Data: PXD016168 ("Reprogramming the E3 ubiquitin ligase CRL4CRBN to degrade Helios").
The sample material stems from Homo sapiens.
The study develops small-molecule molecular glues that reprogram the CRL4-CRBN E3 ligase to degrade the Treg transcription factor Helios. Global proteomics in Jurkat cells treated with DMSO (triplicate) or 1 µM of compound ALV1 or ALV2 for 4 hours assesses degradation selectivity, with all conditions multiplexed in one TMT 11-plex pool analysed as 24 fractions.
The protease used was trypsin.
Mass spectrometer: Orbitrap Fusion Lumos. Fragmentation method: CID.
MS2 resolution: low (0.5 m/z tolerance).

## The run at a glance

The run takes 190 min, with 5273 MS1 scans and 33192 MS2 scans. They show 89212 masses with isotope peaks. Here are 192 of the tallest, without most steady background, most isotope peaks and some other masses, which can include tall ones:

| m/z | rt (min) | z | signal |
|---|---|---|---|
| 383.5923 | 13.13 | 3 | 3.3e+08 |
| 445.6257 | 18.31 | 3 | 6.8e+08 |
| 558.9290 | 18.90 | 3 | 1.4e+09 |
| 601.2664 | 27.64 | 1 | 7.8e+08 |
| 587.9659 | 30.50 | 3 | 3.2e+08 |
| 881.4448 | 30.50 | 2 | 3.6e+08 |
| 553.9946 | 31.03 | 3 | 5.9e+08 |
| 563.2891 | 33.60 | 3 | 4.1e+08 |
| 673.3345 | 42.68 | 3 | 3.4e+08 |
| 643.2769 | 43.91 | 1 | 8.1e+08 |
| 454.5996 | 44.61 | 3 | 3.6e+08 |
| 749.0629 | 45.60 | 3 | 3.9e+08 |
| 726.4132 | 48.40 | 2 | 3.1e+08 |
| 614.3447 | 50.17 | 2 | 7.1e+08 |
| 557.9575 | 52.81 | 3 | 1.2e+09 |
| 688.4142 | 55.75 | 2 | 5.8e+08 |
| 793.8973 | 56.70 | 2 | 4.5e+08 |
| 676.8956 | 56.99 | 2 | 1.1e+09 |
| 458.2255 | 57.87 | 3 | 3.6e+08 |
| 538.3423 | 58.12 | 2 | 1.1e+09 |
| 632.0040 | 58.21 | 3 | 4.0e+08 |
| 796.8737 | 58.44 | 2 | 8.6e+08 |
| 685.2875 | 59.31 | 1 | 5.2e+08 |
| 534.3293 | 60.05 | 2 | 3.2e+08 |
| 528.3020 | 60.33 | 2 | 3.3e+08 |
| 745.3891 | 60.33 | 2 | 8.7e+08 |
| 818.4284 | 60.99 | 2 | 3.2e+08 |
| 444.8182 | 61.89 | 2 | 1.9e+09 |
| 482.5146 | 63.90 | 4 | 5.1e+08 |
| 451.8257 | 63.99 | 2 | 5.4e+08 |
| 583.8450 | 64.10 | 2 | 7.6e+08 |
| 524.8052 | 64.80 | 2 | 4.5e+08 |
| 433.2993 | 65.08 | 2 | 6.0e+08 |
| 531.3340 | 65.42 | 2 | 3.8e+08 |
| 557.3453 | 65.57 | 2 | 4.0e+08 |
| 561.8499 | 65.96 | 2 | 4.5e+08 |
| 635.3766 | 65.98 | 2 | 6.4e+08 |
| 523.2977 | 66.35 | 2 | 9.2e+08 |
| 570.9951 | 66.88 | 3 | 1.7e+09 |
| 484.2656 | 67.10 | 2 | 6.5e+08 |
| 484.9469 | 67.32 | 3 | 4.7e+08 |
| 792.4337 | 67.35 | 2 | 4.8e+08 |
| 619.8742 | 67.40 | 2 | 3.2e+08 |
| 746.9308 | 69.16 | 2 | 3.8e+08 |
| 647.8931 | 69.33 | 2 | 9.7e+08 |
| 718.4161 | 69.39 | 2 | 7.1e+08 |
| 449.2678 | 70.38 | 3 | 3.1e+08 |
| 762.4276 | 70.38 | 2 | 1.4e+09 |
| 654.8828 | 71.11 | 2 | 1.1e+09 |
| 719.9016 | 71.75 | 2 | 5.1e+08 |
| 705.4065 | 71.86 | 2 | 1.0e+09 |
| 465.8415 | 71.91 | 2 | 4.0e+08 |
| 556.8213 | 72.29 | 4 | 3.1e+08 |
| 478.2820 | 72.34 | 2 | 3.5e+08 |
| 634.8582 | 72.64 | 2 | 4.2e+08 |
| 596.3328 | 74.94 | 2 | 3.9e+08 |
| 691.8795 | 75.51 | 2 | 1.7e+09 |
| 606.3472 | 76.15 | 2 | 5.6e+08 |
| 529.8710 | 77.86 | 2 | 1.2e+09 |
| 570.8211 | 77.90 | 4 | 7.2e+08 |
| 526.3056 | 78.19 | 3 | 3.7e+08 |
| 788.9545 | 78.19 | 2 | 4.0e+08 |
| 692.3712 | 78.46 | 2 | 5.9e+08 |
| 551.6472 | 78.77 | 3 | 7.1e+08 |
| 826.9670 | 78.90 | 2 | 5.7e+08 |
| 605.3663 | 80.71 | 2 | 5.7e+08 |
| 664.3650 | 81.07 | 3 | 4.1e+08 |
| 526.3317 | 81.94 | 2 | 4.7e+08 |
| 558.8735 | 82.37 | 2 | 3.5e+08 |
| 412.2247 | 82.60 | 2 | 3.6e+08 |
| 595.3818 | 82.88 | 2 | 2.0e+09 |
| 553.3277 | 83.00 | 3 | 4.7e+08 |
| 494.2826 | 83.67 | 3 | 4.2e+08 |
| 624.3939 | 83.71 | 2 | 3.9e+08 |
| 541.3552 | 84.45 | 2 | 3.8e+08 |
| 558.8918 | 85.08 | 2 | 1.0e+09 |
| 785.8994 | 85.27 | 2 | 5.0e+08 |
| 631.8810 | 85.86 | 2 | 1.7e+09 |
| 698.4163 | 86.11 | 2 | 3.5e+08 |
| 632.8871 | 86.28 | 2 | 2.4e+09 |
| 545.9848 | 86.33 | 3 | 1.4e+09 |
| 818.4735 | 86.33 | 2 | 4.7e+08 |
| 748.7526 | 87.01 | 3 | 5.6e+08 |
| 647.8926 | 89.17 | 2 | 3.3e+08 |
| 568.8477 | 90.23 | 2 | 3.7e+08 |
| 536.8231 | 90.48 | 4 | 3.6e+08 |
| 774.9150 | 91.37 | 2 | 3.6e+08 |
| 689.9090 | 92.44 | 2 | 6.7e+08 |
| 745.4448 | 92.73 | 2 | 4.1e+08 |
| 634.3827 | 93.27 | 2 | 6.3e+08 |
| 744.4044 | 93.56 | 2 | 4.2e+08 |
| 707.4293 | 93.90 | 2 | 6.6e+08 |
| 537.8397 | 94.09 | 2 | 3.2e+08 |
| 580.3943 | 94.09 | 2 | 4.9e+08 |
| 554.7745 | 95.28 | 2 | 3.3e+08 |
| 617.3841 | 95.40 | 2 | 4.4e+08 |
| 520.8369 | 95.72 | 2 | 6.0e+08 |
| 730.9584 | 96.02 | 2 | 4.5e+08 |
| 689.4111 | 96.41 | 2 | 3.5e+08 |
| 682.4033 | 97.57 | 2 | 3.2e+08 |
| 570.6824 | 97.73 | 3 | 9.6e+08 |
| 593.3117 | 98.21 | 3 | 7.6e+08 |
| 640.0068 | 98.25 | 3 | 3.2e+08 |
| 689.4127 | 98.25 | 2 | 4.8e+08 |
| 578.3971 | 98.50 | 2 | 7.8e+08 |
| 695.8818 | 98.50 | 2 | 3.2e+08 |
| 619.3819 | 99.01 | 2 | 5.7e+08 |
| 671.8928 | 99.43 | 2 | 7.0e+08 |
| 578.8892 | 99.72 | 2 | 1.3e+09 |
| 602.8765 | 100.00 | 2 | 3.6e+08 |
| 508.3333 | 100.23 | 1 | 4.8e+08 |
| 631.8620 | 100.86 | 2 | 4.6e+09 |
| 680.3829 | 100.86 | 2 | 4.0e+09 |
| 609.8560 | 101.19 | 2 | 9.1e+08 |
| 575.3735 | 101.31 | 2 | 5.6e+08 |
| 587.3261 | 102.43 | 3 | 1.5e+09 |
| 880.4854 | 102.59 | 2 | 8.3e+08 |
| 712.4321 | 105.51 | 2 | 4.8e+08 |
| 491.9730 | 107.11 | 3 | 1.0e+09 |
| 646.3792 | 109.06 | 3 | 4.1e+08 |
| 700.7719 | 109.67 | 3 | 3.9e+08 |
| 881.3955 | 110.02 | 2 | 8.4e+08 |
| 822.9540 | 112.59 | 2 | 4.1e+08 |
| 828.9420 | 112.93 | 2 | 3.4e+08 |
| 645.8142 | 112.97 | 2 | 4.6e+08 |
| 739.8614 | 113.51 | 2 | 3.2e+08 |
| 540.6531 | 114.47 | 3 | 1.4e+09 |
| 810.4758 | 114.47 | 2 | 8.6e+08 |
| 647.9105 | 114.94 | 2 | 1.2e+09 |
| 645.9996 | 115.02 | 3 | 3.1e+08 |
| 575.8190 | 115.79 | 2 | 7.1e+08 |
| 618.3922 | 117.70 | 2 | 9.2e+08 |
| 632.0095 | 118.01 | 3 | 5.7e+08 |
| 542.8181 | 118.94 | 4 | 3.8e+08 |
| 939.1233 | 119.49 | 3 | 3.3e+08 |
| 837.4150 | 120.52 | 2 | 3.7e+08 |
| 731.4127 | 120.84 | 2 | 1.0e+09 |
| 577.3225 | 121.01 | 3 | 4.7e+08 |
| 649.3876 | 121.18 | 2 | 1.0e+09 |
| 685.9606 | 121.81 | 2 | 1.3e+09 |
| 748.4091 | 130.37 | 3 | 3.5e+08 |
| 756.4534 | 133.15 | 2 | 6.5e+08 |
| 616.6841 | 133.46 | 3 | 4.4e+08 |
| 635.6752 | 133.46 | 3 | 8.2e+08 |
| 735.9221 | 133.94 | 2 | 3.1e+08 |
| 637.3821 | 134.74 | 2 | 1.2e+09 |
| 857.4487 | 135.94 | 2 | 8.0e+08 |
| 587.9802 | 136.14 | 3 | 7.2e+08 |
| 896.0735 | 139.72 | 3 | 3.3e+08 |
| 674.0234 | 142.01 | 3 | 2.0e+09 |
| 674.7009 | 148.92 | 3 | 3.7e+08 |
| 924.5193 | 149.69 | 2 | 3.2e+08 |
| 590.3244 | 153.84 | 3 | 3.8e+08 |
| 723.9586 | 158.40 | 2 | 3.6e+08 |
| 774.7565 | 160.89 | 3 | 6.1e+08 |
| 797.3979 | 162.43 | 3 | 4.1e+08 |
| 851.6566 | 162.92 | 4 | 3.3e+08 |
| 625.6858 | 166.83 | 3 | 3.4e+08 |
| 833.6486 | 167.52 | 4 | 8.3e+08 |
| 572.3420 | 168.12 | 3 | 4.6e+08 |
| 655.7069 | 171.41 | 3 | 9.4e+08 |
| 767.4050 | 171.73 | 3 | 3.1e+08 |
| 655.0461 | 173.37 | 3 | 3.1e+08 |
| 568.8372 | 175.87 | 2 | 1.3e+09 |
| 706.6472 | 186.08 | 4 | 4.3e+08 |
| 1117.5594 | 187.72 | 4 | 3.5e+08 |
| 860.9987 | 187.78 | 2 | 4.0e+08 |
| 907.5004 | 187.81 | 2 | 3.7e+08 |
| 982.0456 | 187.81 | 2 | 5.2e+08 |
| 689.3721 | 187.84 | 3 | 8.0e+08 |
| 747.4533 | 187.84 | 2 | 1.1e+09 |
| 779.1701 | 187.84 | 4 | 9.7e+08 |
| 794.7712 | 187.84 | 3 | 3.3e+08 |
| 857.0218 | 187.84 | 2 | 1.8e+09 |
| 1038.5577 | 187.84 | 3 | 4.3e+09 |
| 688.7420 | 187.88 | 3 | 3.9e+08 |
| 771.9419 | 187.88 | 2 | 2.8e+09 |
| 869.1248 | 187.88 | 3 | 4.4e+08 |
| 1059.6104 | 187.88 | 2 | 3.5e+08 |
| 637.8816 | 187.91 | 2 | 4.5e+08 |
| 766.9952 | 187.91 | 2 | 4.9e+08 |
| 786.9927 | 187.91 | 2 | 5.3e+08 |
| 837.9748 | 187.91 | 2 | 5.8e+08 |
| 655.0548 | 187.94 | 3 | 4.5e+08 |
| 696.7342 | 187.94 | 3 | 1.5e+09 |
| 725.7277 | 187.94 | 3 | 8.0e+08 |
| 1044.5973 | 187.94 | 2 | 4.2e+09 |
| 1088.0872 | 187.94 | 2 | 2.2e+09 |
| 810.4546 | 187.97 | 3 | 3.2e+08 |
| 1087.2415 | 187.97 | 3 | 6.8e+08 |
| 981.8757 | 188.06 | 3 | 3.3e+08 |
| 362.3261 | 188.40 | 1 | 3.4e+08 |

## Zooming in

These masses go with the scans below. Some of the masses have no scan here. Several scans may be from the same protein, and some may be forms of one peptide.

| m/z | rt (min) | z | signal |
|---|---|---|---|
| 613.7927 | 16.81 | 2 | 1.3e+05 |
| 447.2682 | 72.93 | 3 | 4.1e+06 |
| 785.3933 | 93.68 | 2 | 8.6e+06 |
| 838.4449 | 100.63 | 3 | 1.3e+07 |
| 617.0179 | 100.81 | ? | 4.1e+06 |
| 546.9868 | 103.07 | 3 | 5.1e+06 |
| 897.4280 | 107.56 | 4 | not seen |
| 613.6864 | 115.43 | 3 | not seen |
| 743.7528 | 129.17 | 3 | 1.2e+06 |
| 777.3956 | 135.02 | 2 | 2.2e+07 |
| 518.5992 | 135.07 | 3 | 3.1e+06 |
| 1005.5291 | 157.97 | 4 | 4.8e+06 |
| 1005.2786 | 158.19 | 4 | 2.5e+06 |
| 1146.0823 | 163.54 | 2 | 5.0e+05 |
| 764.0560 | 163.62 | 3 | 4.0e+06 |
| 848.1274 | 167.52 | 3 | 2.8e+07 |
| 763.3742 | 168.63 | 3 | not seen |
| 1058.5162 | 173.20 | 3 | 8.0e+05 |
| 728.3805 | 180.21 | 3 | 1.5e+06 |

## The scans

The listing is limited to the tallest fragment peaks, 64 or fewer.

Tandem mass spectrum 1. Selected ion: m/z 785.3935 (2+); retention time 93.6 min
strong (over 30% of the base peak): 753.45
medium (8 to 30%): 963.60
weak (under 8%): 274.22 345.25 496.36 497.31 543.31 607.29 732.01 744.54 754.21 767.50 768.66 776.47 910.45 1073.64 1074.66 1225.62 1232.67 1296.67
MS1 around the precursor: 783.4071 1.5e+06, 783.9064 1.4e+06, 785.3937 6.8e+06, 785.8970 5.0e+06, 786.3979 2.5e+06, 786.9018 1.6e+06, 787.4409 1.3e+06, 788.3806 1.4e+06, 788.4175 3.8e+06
Assigned peaks:
274.22: y2
345.25: b1
607.29: b3
776.47: prec-H2O^2
910.45: b6
963.60: y9
1225.62: y11
1296.67: b10
Call: (+229.16)-DM(+15.99)DGFVSGLEVR (90%)
Protein: Epidermal growth factor receptor substrate 15 (EPS15, P42566)

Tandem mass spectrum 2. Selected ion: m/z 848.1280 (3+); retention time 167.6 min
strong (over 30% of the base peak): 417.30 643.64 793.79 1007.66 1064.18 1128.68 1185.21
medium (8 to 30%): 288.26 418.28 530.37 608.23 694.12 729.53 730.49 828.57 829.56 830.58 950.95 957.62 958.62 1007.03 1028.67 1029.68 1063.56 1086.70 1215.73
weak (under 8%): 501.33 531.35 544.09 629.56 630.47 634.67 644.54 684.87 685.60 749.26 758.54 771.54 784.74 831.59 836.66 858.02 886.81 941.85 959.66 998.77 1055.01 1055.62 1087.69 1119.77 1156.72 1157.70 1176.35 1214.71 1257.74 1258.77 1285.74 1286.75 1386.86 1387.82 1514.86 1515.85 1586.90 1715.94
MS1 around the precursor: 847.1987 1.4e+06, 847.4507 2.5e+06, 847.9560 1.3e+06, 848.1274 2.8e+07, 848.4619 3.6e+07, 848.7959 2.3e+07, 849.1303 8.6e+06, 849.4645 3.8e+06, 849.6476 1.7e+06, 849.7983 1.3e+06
Assigned peaks:
288.26: y2
417.30: y3
418.28: y3 isotope
501.33: b3
530.37: y4
531.35: y4 isotope
629.56: y11^2
630.47: b4
643.64: b10^2 or y5
694.12: b11^2
729.53: b5
730.49: b5 isotope
771.54: y6
793.79: b13^2
828.57: y7
858.02: b14^2
950.95: b16^2
957.62: y8
958.62: b7
959.66: b7 isotope
1007.03: b17^2
1028.67: y9
1029.68: y9 isotope
1063.56: b18^2
1086.70: b8
1087.69: b8 isotope
1156.72: y10
1157.70: y10 isotope
1214.71: b9
1257.74: y11
1258.77: y11 isotope
1285.74: b10
1386.86: b11
1387.82: b11 isotope
1514.86: b12
Call: (+229.16)-ASLEVTQQQATQAEGQLLELR (99%)
Protein: E3 ubiquitin-protein ligase TRIM65 (TRIM65, Q6PJ69)

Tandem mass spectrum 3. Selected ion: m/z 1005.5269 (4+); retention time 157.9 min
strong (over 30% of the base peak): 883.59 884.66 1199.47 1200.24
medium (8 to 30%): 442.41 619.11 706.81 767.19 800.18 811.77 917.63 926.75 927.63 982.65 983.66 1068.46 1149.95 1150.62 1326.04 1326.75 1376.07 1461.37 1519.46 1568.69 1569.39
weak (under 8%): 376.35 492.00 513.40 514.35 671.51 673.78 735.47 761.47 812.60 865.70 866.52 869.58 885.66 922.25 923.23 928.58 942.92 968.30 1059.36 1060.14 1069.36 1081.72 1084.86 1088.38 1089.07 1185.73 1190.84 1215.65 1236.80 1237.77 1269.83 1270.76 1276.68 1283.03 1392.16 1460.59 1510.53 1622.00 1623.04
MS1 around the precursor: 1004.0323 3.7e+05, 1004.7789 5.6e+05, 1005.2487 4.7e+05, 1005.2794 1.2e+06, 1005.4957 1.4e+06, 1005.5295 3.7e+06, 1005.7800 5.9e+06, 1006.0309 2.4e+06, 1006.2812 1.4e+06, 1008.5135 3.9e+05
Assigned peaks:
376.35: y1
442.41: y6^2
492.00: y7^2
513.40: y2
619.11: b8^2
671.51: y4
735.47: b4
767.19: b18^3
800.18: b19^3
811.77: y14^2
869.58: b13^2
883.59: y6
884.66: y6 isotope
917.63: b23^3
926.75: b14^2
982.65: y7
983.66: y7 isotope
1068.46: b17^2
1081.72: y8
1149.95: b18^2
1199.47: b19^2
1236.80: b8
1237.77: b8 isotope
1269.83: y10
1270.76: y10 isotope
1276.68: b21^2
1326.04: b22^2
1376.07: b23^2
1392.16: y25^2
1519.46: b26^2
1568.69: b27^2
1622.00: y14
1623.04: y14 isotope
Call: (+229.16)-RPHDYQPLPGMSEN(+0.98)PSVYVPGVVSTVVPDSAHK(+229.16) (65%); else (+229.16)-RPHDYQ(+0.98)PLPGMSENPSVYVPGVVSTVVPDSAHK(+229.16) (25%)
The fragments leave the site open.
Protein: Splicing factor U2AF 65 kDa subunit (U2AF2, P26368)

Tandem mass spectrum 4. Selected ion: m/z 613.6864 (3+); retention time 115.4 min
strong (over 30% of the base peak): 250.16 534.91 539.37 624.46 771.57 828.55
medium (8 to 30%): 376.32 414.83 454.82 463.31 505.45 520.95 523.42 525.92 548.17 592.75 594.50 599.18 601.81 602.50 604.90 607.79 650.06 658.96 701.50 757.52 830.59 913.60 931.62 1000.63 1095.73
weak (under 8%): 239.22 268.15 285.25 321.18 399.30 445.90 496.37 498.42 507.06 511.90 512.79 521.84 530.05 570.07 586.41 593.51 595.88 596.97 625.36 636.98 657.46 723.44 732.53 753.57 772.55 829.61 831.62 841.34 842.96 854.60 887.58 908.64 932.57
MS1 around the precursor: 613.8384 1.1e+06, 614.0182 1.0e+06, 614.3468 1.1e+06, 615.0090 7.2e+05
Assigned peaks:
376.32: y1
454.82: y5^2
496.37: y6-H2O^2
505.45: y6^2 or y2-H2O
523.42: y2
525.92: b8-H2O^2
534.91: b8^2
570.07: y7^2
602.50: b4
607.79: prec-H2O^3
624.46: y3
625.36: y3 isotope
650.06: b10-H2O^2
658.96: b10^2
701.50: b5
723.44: b11-H2O^2
732.53: b11^2
753.57: y4-H2O
771.57: y4
772.55: y4 isotope
830.59: b6
831.62: b6 isotope
908.64: y5
913.60: b7-H2O
931.62: b7
932.57: b7 isotope
Call: (+229.16)-TTGIVETHFTFK(+229.16) (99%)
Protein: Guanine nucleotide-binding protein G(i) subunit alpha-2 (GNAI2, P04899) (or a close relative)

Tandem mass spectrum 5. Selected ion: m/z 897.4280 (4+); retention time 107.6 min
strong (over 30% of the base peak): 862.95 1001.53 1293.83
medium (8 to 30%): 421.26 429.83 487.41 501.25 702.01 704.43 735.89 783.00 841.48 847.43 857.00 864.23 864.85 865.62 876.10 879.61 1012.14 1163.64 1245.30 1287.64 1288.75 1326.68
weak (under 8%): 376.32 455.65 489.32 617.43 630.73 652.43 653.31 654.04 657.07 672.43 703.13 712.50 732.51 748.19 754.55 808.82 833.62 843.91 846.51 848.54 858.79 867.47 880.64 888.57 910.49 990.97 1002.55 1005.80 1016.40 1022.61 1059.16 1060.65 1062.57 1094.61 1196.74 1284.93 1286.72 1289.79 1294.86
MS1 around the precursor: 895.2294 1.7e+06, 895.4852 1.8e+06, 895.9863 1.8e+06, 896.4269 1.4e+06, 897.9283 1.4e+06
Assigned peaks:
421.26: b5^2
501.25: b6^2 or y4-NH3
617.43: y5
704.43: b4
735.89: b11^2
783.00: y13^2
841.48: b5
846.51: y7
862.95: y23^3
1001.53: b6
1002.55: b6 isotope
1012.14: b16^2
1059.16: y18^2
1062.57: b17^2
1094.61: y19^2
1163.64: y10
1196.74: y21^2
1245.30: y22^2
1293.83: y23^2
1326.68: y11
Call: (+229.16)-SC(+57.02)VQHC(+57.02)PPGFAPQVLDTHYSTENDVETIR (99%)
Protein: Furin (FURIN, P09958)

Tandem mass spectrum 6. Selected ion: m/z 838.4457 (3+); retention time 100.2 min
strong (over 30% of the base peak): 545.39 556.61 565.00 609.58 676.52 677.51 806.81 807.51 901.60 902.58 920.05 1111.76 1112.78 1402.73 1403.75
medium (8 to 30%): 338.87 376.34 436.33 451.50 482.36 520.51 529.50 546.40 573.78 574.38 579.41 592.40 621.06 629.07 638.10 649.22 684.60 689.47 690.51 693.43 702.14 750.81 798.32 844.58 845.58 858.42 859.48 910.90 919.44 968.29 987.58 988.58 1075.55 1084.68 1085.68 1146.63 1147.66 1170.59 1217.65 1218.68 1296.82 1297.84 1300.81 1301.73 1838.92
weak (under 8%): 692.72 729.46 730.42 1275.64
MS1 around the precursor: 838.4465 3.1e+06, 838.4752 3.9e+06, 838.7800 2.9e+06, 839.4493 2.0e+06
Assigned peaks:
338.87: y6^2
451.50: y9^2 or b7^2
482.36: y4
545.39: b3
546.40: b3 isotope
556.61: y11^2
579.41: y5
609.58: b11^2
629.07: b12-H2O^2
638.10: b12^2
649.22: y13^2
676.52: y6
677.51: y6 isotope
684.60: y14^2
692.72: b13-H2O^2
702.14: b13^2
729.46: b5
750.81: b14^2
806.81: b15^2 or y17^2
844.58: y8
901.60: y9
902.58: y9 isotope
919.44: b18^2
968.29: b19^2
988.58: b8
1075.55: b9
1111.76: y11
1146.63: b10
1147.66: b10 isotope
1170.59: b23^2
1217.65: b11
1218.68: b11 isotope
1296.82: y13
1402.73: b13
Call: (+229.16)-VSEPSGDSSAAGQPLGPAPPPPIR (99%)
Protein: Tonsoku-like protein (TONSL, Q96HA7)

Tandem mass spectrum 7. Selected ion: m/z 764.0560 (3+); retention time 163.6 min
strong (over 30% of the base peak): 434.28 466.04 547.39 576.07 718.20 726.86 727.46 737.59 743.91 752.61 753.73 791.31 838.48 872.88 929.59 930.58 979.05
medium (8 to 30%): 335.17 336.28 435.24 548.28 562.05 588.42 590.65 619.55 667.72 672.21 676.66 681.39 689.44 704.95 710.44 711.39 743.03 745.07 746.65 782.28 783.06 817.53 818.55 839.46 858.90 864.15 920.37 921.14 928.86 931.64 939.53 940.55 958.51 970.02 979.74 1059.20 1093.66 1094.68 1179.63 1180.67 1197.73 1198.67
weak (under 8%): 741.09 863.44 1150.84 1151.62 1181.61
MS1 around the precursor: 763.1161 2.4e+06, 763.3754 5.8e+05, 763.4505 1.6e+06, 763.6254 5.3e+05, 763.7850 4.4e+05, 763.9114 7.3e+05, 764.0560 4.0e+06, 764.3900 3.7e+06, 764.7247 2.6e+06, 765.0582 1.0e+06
Assigned peaks:
335.17: y2
434.28: y3
435.24: y3 isotope
547.39: y4
548.28: y4 isotope
588.42: b3
619.55: b9^2
676.66: b10^2
689.44: b4
710.44: y5
711.39: y5 isotope
718.20: b11-H2O^2
726.86: b11^2
737.59: y13^2
753.73: b12-H2O^2
791.31: b13^2
817.53: b5
818.55: b5 isotope
838.48: y7
863.44: b14-H2O^2
872.88: b14^2
939.53: y8
1093.66: b7
1150.84: b8
1179.63: y11-H2O
1197.73: y11
Call: (+229.16)-MNLTQLYGSNTAGYIVC(+57.02)R (99%)
Protein: Nuclear pore complex protein Nup160 (NUP160, Q12769)

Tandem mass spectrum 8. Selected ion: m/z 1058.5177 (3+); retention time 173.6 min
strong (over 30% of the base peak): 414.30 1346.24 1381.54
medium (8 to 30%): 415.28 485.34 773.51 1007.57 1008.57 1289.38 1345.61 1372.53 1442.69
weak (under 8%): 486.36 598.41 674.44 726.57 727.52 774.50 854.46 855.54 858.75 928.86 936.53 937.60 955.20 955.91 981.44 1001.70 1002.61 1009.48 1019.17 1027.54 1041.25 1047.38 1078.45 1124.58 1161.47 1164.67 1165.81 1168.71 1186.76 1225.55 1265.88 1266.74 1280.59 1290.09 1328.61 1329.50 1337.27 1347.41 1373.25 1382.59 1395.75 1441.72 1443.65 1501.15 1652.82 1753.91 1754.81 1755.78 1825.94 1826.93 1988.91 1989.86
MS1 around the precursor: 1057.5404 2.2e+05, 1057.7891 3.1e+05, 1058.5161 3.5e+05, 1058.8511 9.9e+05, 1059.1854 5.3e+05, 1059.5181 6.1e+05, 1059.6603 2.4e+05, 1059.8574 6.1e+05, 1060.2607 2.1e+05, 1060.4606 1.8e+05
Assigned peaks:
414.30: y4
485.34: y5
486.36: y5 isotope
598.41: y6
674.44: b5
726.57: y7
727.52: y7 isotope
773.51: b6
774.50: b6 isotope
854.46: y8
855.54: y8 isotope
936.53: b7
955.20: b15^2
1001.70: y9
1002.61: y9 isotope
1007.57: b8
1164.67: y10
1165.81: y10 isotope
1345.61: b21^2
1441.72: b11
Call: (+229.16)-NASTAVYAC(+57.02)C(+57.02)NPIQETYFQQLAPAAR (99%)
Protein: BLOC-3 complex member HPS4 (HPS4, Q9NQG7)

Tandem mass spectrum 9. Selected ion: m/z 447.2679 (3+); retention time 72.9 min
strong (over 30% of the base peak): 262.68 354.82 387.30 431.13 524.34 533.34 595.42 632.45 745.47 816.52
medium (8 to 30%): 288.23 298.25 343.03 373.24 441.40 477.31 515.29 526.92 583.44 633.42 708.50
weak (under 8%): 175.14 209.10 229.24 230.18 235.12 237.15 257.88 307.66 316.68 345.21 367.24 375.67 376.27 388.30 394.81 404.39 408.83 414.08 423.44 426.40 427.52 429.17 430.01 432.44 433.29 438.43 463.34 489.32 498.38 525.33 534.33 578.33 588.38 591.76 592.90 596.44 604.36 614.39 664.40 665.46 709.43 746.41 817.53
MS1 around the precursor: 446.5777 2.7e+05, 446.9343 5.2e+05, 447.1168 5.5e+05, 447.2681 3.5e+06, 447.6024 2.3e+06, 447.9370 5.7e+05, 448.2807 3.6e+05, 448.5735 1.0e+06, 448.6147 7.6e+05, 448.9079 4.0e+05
Assigned peaks:
175.14: y1
262.68: y4^2
288.23: y2
298.25: y5^2
345.21: b1
354.82: y6^2
373.24: b5^2
387.30: y3
388.30: y3 isotope
408.83: b6^2
441.40: prec-H2O^3
477.31: b7^2
498.38: y9^2
515.29: b3-H2O
524.34: y4
525.33: y4 isotope
526.92: b8^2
533.34: b3
534.33: b3 isotope
583.44: b9^2
595.42: y5
596.44: y5 isotope
614.39: b4-H2O
632.45: b4
633.42: b4 isotope
708.50: y6
709.43: y6 isotope
745.47: b5
746.41: b5 isotope
816.52: b6
817.53: b6 isotope
Call: (+229.16)-DSTVLAHVLR (99%)
Protein: Cytoplasmic tRNA 2-thiolation protein 1 (CTU1, Q7Z7A3)

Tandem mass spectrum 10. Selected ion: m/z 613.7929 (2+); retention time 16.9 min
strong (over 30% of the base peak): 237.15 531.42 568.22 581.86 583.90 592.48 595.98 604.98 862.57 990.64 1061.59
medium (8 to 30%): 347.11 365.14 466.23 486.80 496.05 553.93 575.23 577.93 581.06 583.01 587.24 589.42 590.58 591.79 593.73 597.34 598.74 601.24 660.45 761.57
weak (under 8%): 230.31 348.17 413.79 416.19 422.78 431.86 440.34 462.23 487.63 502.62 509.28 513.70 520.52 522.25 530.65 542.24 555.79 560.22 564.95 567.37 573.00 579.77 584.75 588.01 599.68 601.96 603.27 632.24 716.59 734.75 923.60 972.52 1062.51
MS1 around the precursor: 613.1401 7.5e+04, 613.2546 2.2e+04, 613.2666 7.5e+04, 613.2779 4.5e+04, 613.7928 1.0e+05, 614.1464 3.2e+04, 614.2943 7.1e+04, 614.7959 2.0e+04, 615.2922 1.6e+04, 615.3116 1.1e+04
Assigned peaks:
237.15: y2
365.14: y3
466.23: y4
531.42: b3
567.37: y5
604.98: prec-H2O^2
660.45: b4
761.57: b5
862.57: b6
972.52: b7-H2O
990.64: b7
1061.59: b8
1062.51: b8 isotope
Call: (+229.16)-SVDETTQAM(+15.99) (99%)
Protein: Splicing factor U2AF 65 kDa subunit (U2AF2, P26368)

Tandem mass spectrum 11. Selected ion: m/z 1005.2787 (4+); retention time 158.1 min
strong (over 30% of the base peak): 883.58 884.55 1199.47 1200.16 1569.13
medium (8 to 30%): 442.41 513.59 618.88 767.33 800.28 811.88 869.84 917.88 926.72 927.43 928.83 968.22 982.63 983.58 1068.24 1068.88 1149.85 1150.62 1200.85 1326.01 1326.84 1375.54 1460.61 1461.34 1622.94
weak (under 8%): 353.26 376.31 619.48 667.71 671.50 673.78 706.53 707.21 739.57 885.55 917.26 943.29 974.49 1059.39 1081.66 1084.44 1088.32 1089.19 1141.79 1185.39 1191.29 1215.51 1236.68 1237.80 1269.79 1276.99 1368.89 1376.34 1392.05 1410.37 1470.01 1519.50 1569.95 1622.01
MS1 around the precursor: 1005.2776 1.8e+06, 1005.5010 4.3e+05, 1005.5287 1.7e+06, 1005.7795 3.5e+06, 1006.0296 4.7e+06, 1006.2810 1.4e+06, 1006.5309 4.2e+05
Assigned peaks:
376.31: y1
442.41: y6^2
513.59: b6^2 or y2
618.88: b8^2
671.50: y4
811.88: y14^2
869.84: b13^2
883.58: y6
884.55: y6 isotope
926.72: b14^2
982.63: y7
983.58: y7 isotope
1068.24: b17^2
1081.66: y8
1084.44: y19^2
1149.85: b18^2
1199.47: b19^2
1236.68: b8
1237.80: b8 isotope
1269.79: y10
1326.01: b22^2
1368.89: y11
1375.54: b23^2
1392.05: y25^2
1460.61: b25-H2O^2 or b25-NH3^2
1622.01: y14
Call: (+229.16)-RPHDYQPLPGMSENPSVYVPGVVSTVVPDSAHK(+229.16) (99%)
Protein: Splicing factor U2AF 65 kDa subunit (U2AF2, P26368)

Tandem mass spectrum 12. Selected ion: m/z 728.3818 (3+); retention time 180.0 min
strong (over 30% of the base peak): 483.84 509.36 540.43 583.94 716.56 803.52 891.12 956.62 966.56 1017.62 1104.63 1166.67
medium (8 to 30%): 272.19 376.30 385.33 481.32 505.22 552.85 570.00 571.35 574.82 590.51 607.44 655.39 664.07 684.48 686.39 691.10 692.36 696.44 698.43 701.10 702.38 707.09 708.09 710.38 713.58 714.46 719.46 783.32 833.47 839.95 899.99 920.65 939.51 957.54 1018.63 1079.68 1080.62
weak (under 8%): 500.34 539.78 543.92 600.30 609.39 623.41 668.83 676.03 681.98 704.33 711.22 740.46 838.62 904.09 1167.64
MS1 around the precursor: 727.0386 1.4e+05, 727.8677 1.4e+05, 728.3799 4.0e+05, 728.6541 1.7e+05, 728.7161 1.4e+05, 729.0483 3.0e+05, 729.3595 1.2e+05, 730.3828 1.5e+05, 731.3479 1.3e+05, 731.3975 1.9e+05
Assigned peaks:
272.19: y2
385.33: y3
483.84: b6^2
500.34: y9-H2O^2
509.36: y9^2
540.43: b7^2
543.92: y10-H2O^2
552.85: y10^2
571.35: y5
574.82: b8-H2O^2
583.94: b8^2
600.30: y11-H2O^2
607.44: b3
609.39: y11^2
623.41: b9-H2O^2
676.03: b10^2
681.98: y12-H2O^2
686.39: y6 or b4-H2O
691.10: y12^2
704.33: b4
803.52: b5
833.47: y7
891.12: b14-H2O^2
899.99: b14^2
904.09: y16^2
920.65: y8
956.62: b15^2
966.56: b6
1017.62: y9
1018.63: y9 isotope
1079.68: b7
1080.62: b7 isotope
1104.63: y10
1166.67: b8
1167.64: b8 isotope
Call: (+229.16)-M(+15.99)TEPVYLSPSFDSVLPR (99%)
Protein: tRNA (cytosine(72)-C(5))-methyltransferase NSUN6 (NSUN6, Q8TEA1)

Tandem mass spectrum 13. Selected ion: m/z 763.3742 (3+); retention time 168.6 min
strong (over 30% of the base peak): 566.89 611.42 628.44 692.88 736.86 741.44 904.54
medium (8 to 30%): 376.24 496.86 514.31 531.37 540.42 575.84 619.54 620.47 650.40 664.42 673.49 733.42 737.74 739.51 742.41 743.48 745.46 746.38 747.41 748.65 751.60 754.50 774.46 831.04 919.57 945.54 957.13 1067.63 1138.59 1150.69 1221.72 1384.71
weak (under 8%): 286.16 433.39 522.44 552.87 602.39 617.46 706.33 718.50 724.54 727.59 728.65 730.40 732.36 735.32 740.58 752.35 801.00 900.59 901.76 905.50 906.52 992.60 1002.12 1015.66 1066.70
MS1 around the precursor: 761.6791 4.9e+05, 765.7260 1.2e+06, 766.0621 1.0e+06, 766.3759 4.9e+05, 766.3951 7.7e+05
Assigned peaks:
286.16: y2
496.86: b6^2
514.31: y4
522.44: b2
540.42: b7^2
566.89: b8-H2O^2
575.84: b8^2
602.39: b9-H2O^2
611.42: b9^2
628.44: y5
650.40: b3
692.88: b10^2
706.33: y12^2
724.54: y6-NH3
741.44: y6
742.41: y6 isotope
745.46: b4-H2O
746.38: b4-H2O isotope
754.50: y13-H2O^2
774.46: b11^2
831.04: b12^2
904.54: y7
905.50: y7 isotope
945.54: b14^2
992.60: b6
1002.12: b15^2
1067.63: y8
1138.59: y9
1150.69: b8
1221.72: b9
1384.71: b10
Call: (+229.16)-EYQLNDSAAYYLNDLE(-18.01)R (80%)
Protein: Guanine nucleotide-binding protein G(i) subunit alpha-2 (GNAI2, P04899), if the peptide is right

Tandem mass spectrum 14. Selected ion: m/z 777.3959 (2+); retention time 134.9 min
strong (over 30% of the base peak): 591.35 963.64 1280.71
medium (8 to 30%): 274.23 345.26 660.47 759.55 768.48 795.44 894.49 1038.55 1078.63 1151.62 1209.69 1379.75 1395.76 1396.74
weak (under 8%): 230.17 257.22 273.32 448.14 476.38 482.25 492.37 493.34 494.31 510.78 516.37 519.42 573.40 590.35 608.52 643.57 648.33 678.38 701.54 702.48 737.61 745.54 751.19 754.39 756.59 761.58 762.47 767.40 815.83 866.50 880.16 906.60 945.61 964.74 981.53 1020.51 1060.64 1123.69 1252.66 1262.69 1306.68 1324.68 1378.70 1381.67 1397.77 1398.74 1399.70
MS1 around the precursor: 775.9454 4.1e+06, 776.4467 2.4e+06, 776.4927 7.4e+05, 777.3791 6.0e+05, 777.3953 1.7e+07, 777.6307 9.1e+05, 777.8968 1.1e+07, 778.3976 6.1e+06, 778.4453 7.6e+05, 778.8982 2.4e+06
Relative to scan 1, this peptide measures about 16.00 Da lighter. The peaks in common include that scan's b1, y2 and y9. Moved by the same mass: that scan's b3 to 591.35, b6 to 894.49, b10 to 1280.71, y11 to 1209.69.
Assigned peaks:
274.23: y2
345.26: b1
476.38: b2
516.37: y4
591.35: b3
648.33: b4
660.47: y6
759.55: y7
767.40: a5
768.48: prec-H2O^2
795.44: b5
894.49: b6
906.60: y8
945.61: y9-H2O
963.64: y9
964.74: y9 isotope
981.53: b7
1020.51: b8-H2O
1038.55: b8
1060.64: y10-H2O
1078.63: y10
1151.62: b9
1209.69: y11
1252.66: a10
1262.69: b10-H2O
1280.71: b10
1379.75: b11
Call: (+229.16)-DMDGFVSGLEVR (99%)
Protein: Epidermal growth factor receptor substrate 15 (EPS15, P42566)

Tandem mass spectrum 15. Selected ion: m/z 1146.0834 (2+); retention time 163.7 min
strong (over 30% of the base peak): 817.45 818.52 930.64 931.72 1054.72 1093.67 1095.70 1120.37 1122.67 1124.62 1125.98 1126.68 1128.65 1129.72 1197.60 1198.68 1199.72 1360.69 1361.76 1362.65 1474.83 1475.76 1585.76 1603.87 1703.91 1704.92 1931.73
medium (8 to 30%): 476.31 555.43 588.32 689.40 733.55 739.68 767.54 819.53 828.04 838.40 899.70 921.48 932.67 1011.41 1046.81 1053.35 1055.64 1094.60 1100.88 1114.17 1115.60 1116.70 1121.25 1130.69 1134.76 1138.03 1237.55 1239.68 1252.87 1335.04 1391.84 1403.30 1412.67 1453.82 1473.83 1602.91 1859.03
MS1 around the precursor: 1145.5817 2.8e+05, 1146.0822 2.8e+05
Assigned peaks:
588.32: b3
689.40: b4
767.54: y6
817.45: b5
838.40: y7
899.70: y16-H2O^2
921.48: y8-H2O
930.64: b6
931.72: b6 isotope
1093.67: b7
1094.60: b7 isotope
1122.67: a8
1197.60: y11
1237.55: b9
1360.69: y12
1473.83: y13
Call: (+229.16)-MNLTQLYGSNTAGYIVC(+57.02)R as its M+1 isotope (85%)
Protein: Nuclear pore complex protein Nup160 (NUP160, Q12769)

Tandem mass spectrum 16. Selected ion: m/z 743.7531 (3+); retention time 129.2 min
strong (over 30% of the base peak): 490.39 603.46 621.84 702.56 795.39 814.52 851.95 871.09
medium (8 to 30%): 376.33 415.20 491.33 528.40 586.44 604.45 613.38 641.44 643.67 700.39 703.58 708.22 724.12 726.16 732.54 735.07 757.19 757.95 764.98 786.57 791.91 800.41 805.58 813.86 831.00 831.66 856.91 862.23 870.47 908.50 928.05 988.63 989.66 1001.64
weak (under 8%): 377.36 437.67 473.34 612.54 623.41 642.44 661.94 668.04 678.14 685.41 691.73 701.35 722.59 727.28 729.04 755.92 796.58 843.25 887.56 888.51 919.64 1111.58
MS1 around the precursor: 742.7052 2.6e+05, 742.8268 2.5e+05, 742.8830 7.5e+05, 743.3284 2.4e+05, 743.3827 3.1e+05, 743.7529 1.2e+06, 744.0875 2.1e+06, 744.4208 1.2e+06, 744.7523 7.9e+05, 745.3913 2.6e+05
Assigned peaks:
376.33: y1
377.36: y1 isotope
415.20: b4
473.34: y2-NH3
490.39: y2
491.33: y2 isotope
528.40: b5
586.44: y3-NH3
603.46: y3
604.45: y3 isotope
612.54: y9-H2O^2
621.84: y9^2
623.41: b6-H2O
641.44: b6
642.44: b6 isotope
678.14: y10^2
685.41: y4-NH3
702.56: y4
703.58: y4 isotope
795.39: y12^2
813.86: b15^2
831.66: y5
851.95: y13^2
870.47: b16^2
988.63: b9
Call: LDGEIIPHIPANQEVLNK(+229.16) (99%)
Protein: Adenylosuccinate synthetase isozyme 2 (ADSS2, P30520)

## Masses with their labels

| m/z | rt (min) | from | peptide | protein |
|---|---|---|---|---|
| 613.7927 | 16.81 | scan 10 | (+229.16)-SVDETTQAM(+15.99) | U2AF2 |
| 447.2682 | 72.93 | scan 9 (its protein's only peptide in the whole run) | (+229.16)-DSTVLAHVLR | CTU1 (rests on one peptide) |
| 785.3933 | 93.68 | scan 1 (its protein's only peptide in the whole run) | (+229.16)-DM(+15.99)DGFVSGLEVR | EPS15 (rests on one peptide) |
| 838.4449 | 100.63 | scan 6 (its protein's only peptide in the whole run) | (+229.16)-VSEPSGDSSAAGQPLGPAPPPPIR | TONSL (rests on one peptide) |
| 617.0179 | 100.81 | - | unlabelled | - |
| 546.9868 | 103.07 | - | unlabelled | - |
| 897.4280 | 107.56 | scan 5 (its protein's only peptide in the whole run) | (+229.16)-SC(+57.02)VQHC(+57.02)PPGFAPQVLDTHYSTENDVETIR | FURIN (rests on one peptide) |
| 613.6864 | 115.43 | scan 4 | (+229.16)-TTGIVETHFTFK(+229.16) | GNAI2 (or a close relative) |
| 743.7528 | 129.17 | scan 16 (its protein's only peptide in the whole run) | LDGEIIPHIPANQEVLNK(+229.16) | ADSS2 (rests on one peptide) |
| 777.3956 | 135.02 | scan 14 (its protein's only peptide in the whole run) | (+229.16)-DMDGFVSGLEVR | EPS15 (rests on one peptide) |
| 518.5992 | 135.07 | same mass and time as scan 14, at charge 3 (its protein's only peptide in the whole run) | (+229.16)-DMDGFVSGLEVR | EPS15 (rests on one peptide) |
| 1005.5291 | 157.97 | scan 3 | (+229.16)-RPHDYQPLPGMSEN(+0.98)PSVYVPGVVSTVVPDSAHK(+229.16) (site uncertain) | U2AF2 |
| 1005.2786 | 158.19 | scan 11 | (+229.16)-RPHDYQPLPGMSENPSVYVPGVVSTVVPDSAHK(+229.16) | U2AF2 |
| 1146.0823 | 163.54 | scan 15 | (+229.16)-MNLTQLYGSNTAGYIVC(+57.02)R as its M+1 isotope | NUP160 |
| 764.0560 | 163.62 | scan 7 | (+229.16)-MNLTQLYGSNTAGYIVC(+57.02)R | NUP160 |
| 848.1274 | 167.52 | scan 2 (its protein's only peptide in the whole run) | (+229.16)-ASLEVTQQQATQAEGQLLELR | TRIM65 (rests on one peptide) |
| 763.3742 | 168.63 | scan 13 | (+229.16)-EYQLNDSAAYYLNDLE(-18.01)R (uncertain) | GNAI2, if the peptide is right |
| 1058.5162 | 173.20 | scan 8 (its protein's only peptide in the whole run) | (+229.16)-NASTAVYAC(+57.02)C(+57.02)NPIQETYFQQLAPAAR | HPS4 (rests on one peptide) |
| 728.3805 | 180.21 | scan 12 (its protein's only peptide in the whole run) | (+229.16)-M(+15.99)TEPVYLSPSFDSVLPR | NSUN6 (rests on one peptide) |

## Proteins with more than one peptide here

- Scans 3, 10 and 11: 2 peptides of Splicing factor U2AF 65 kDa subunit (U2AF2, P26368). These scans cover residues 204-212 and 228-260 of its 475 residues.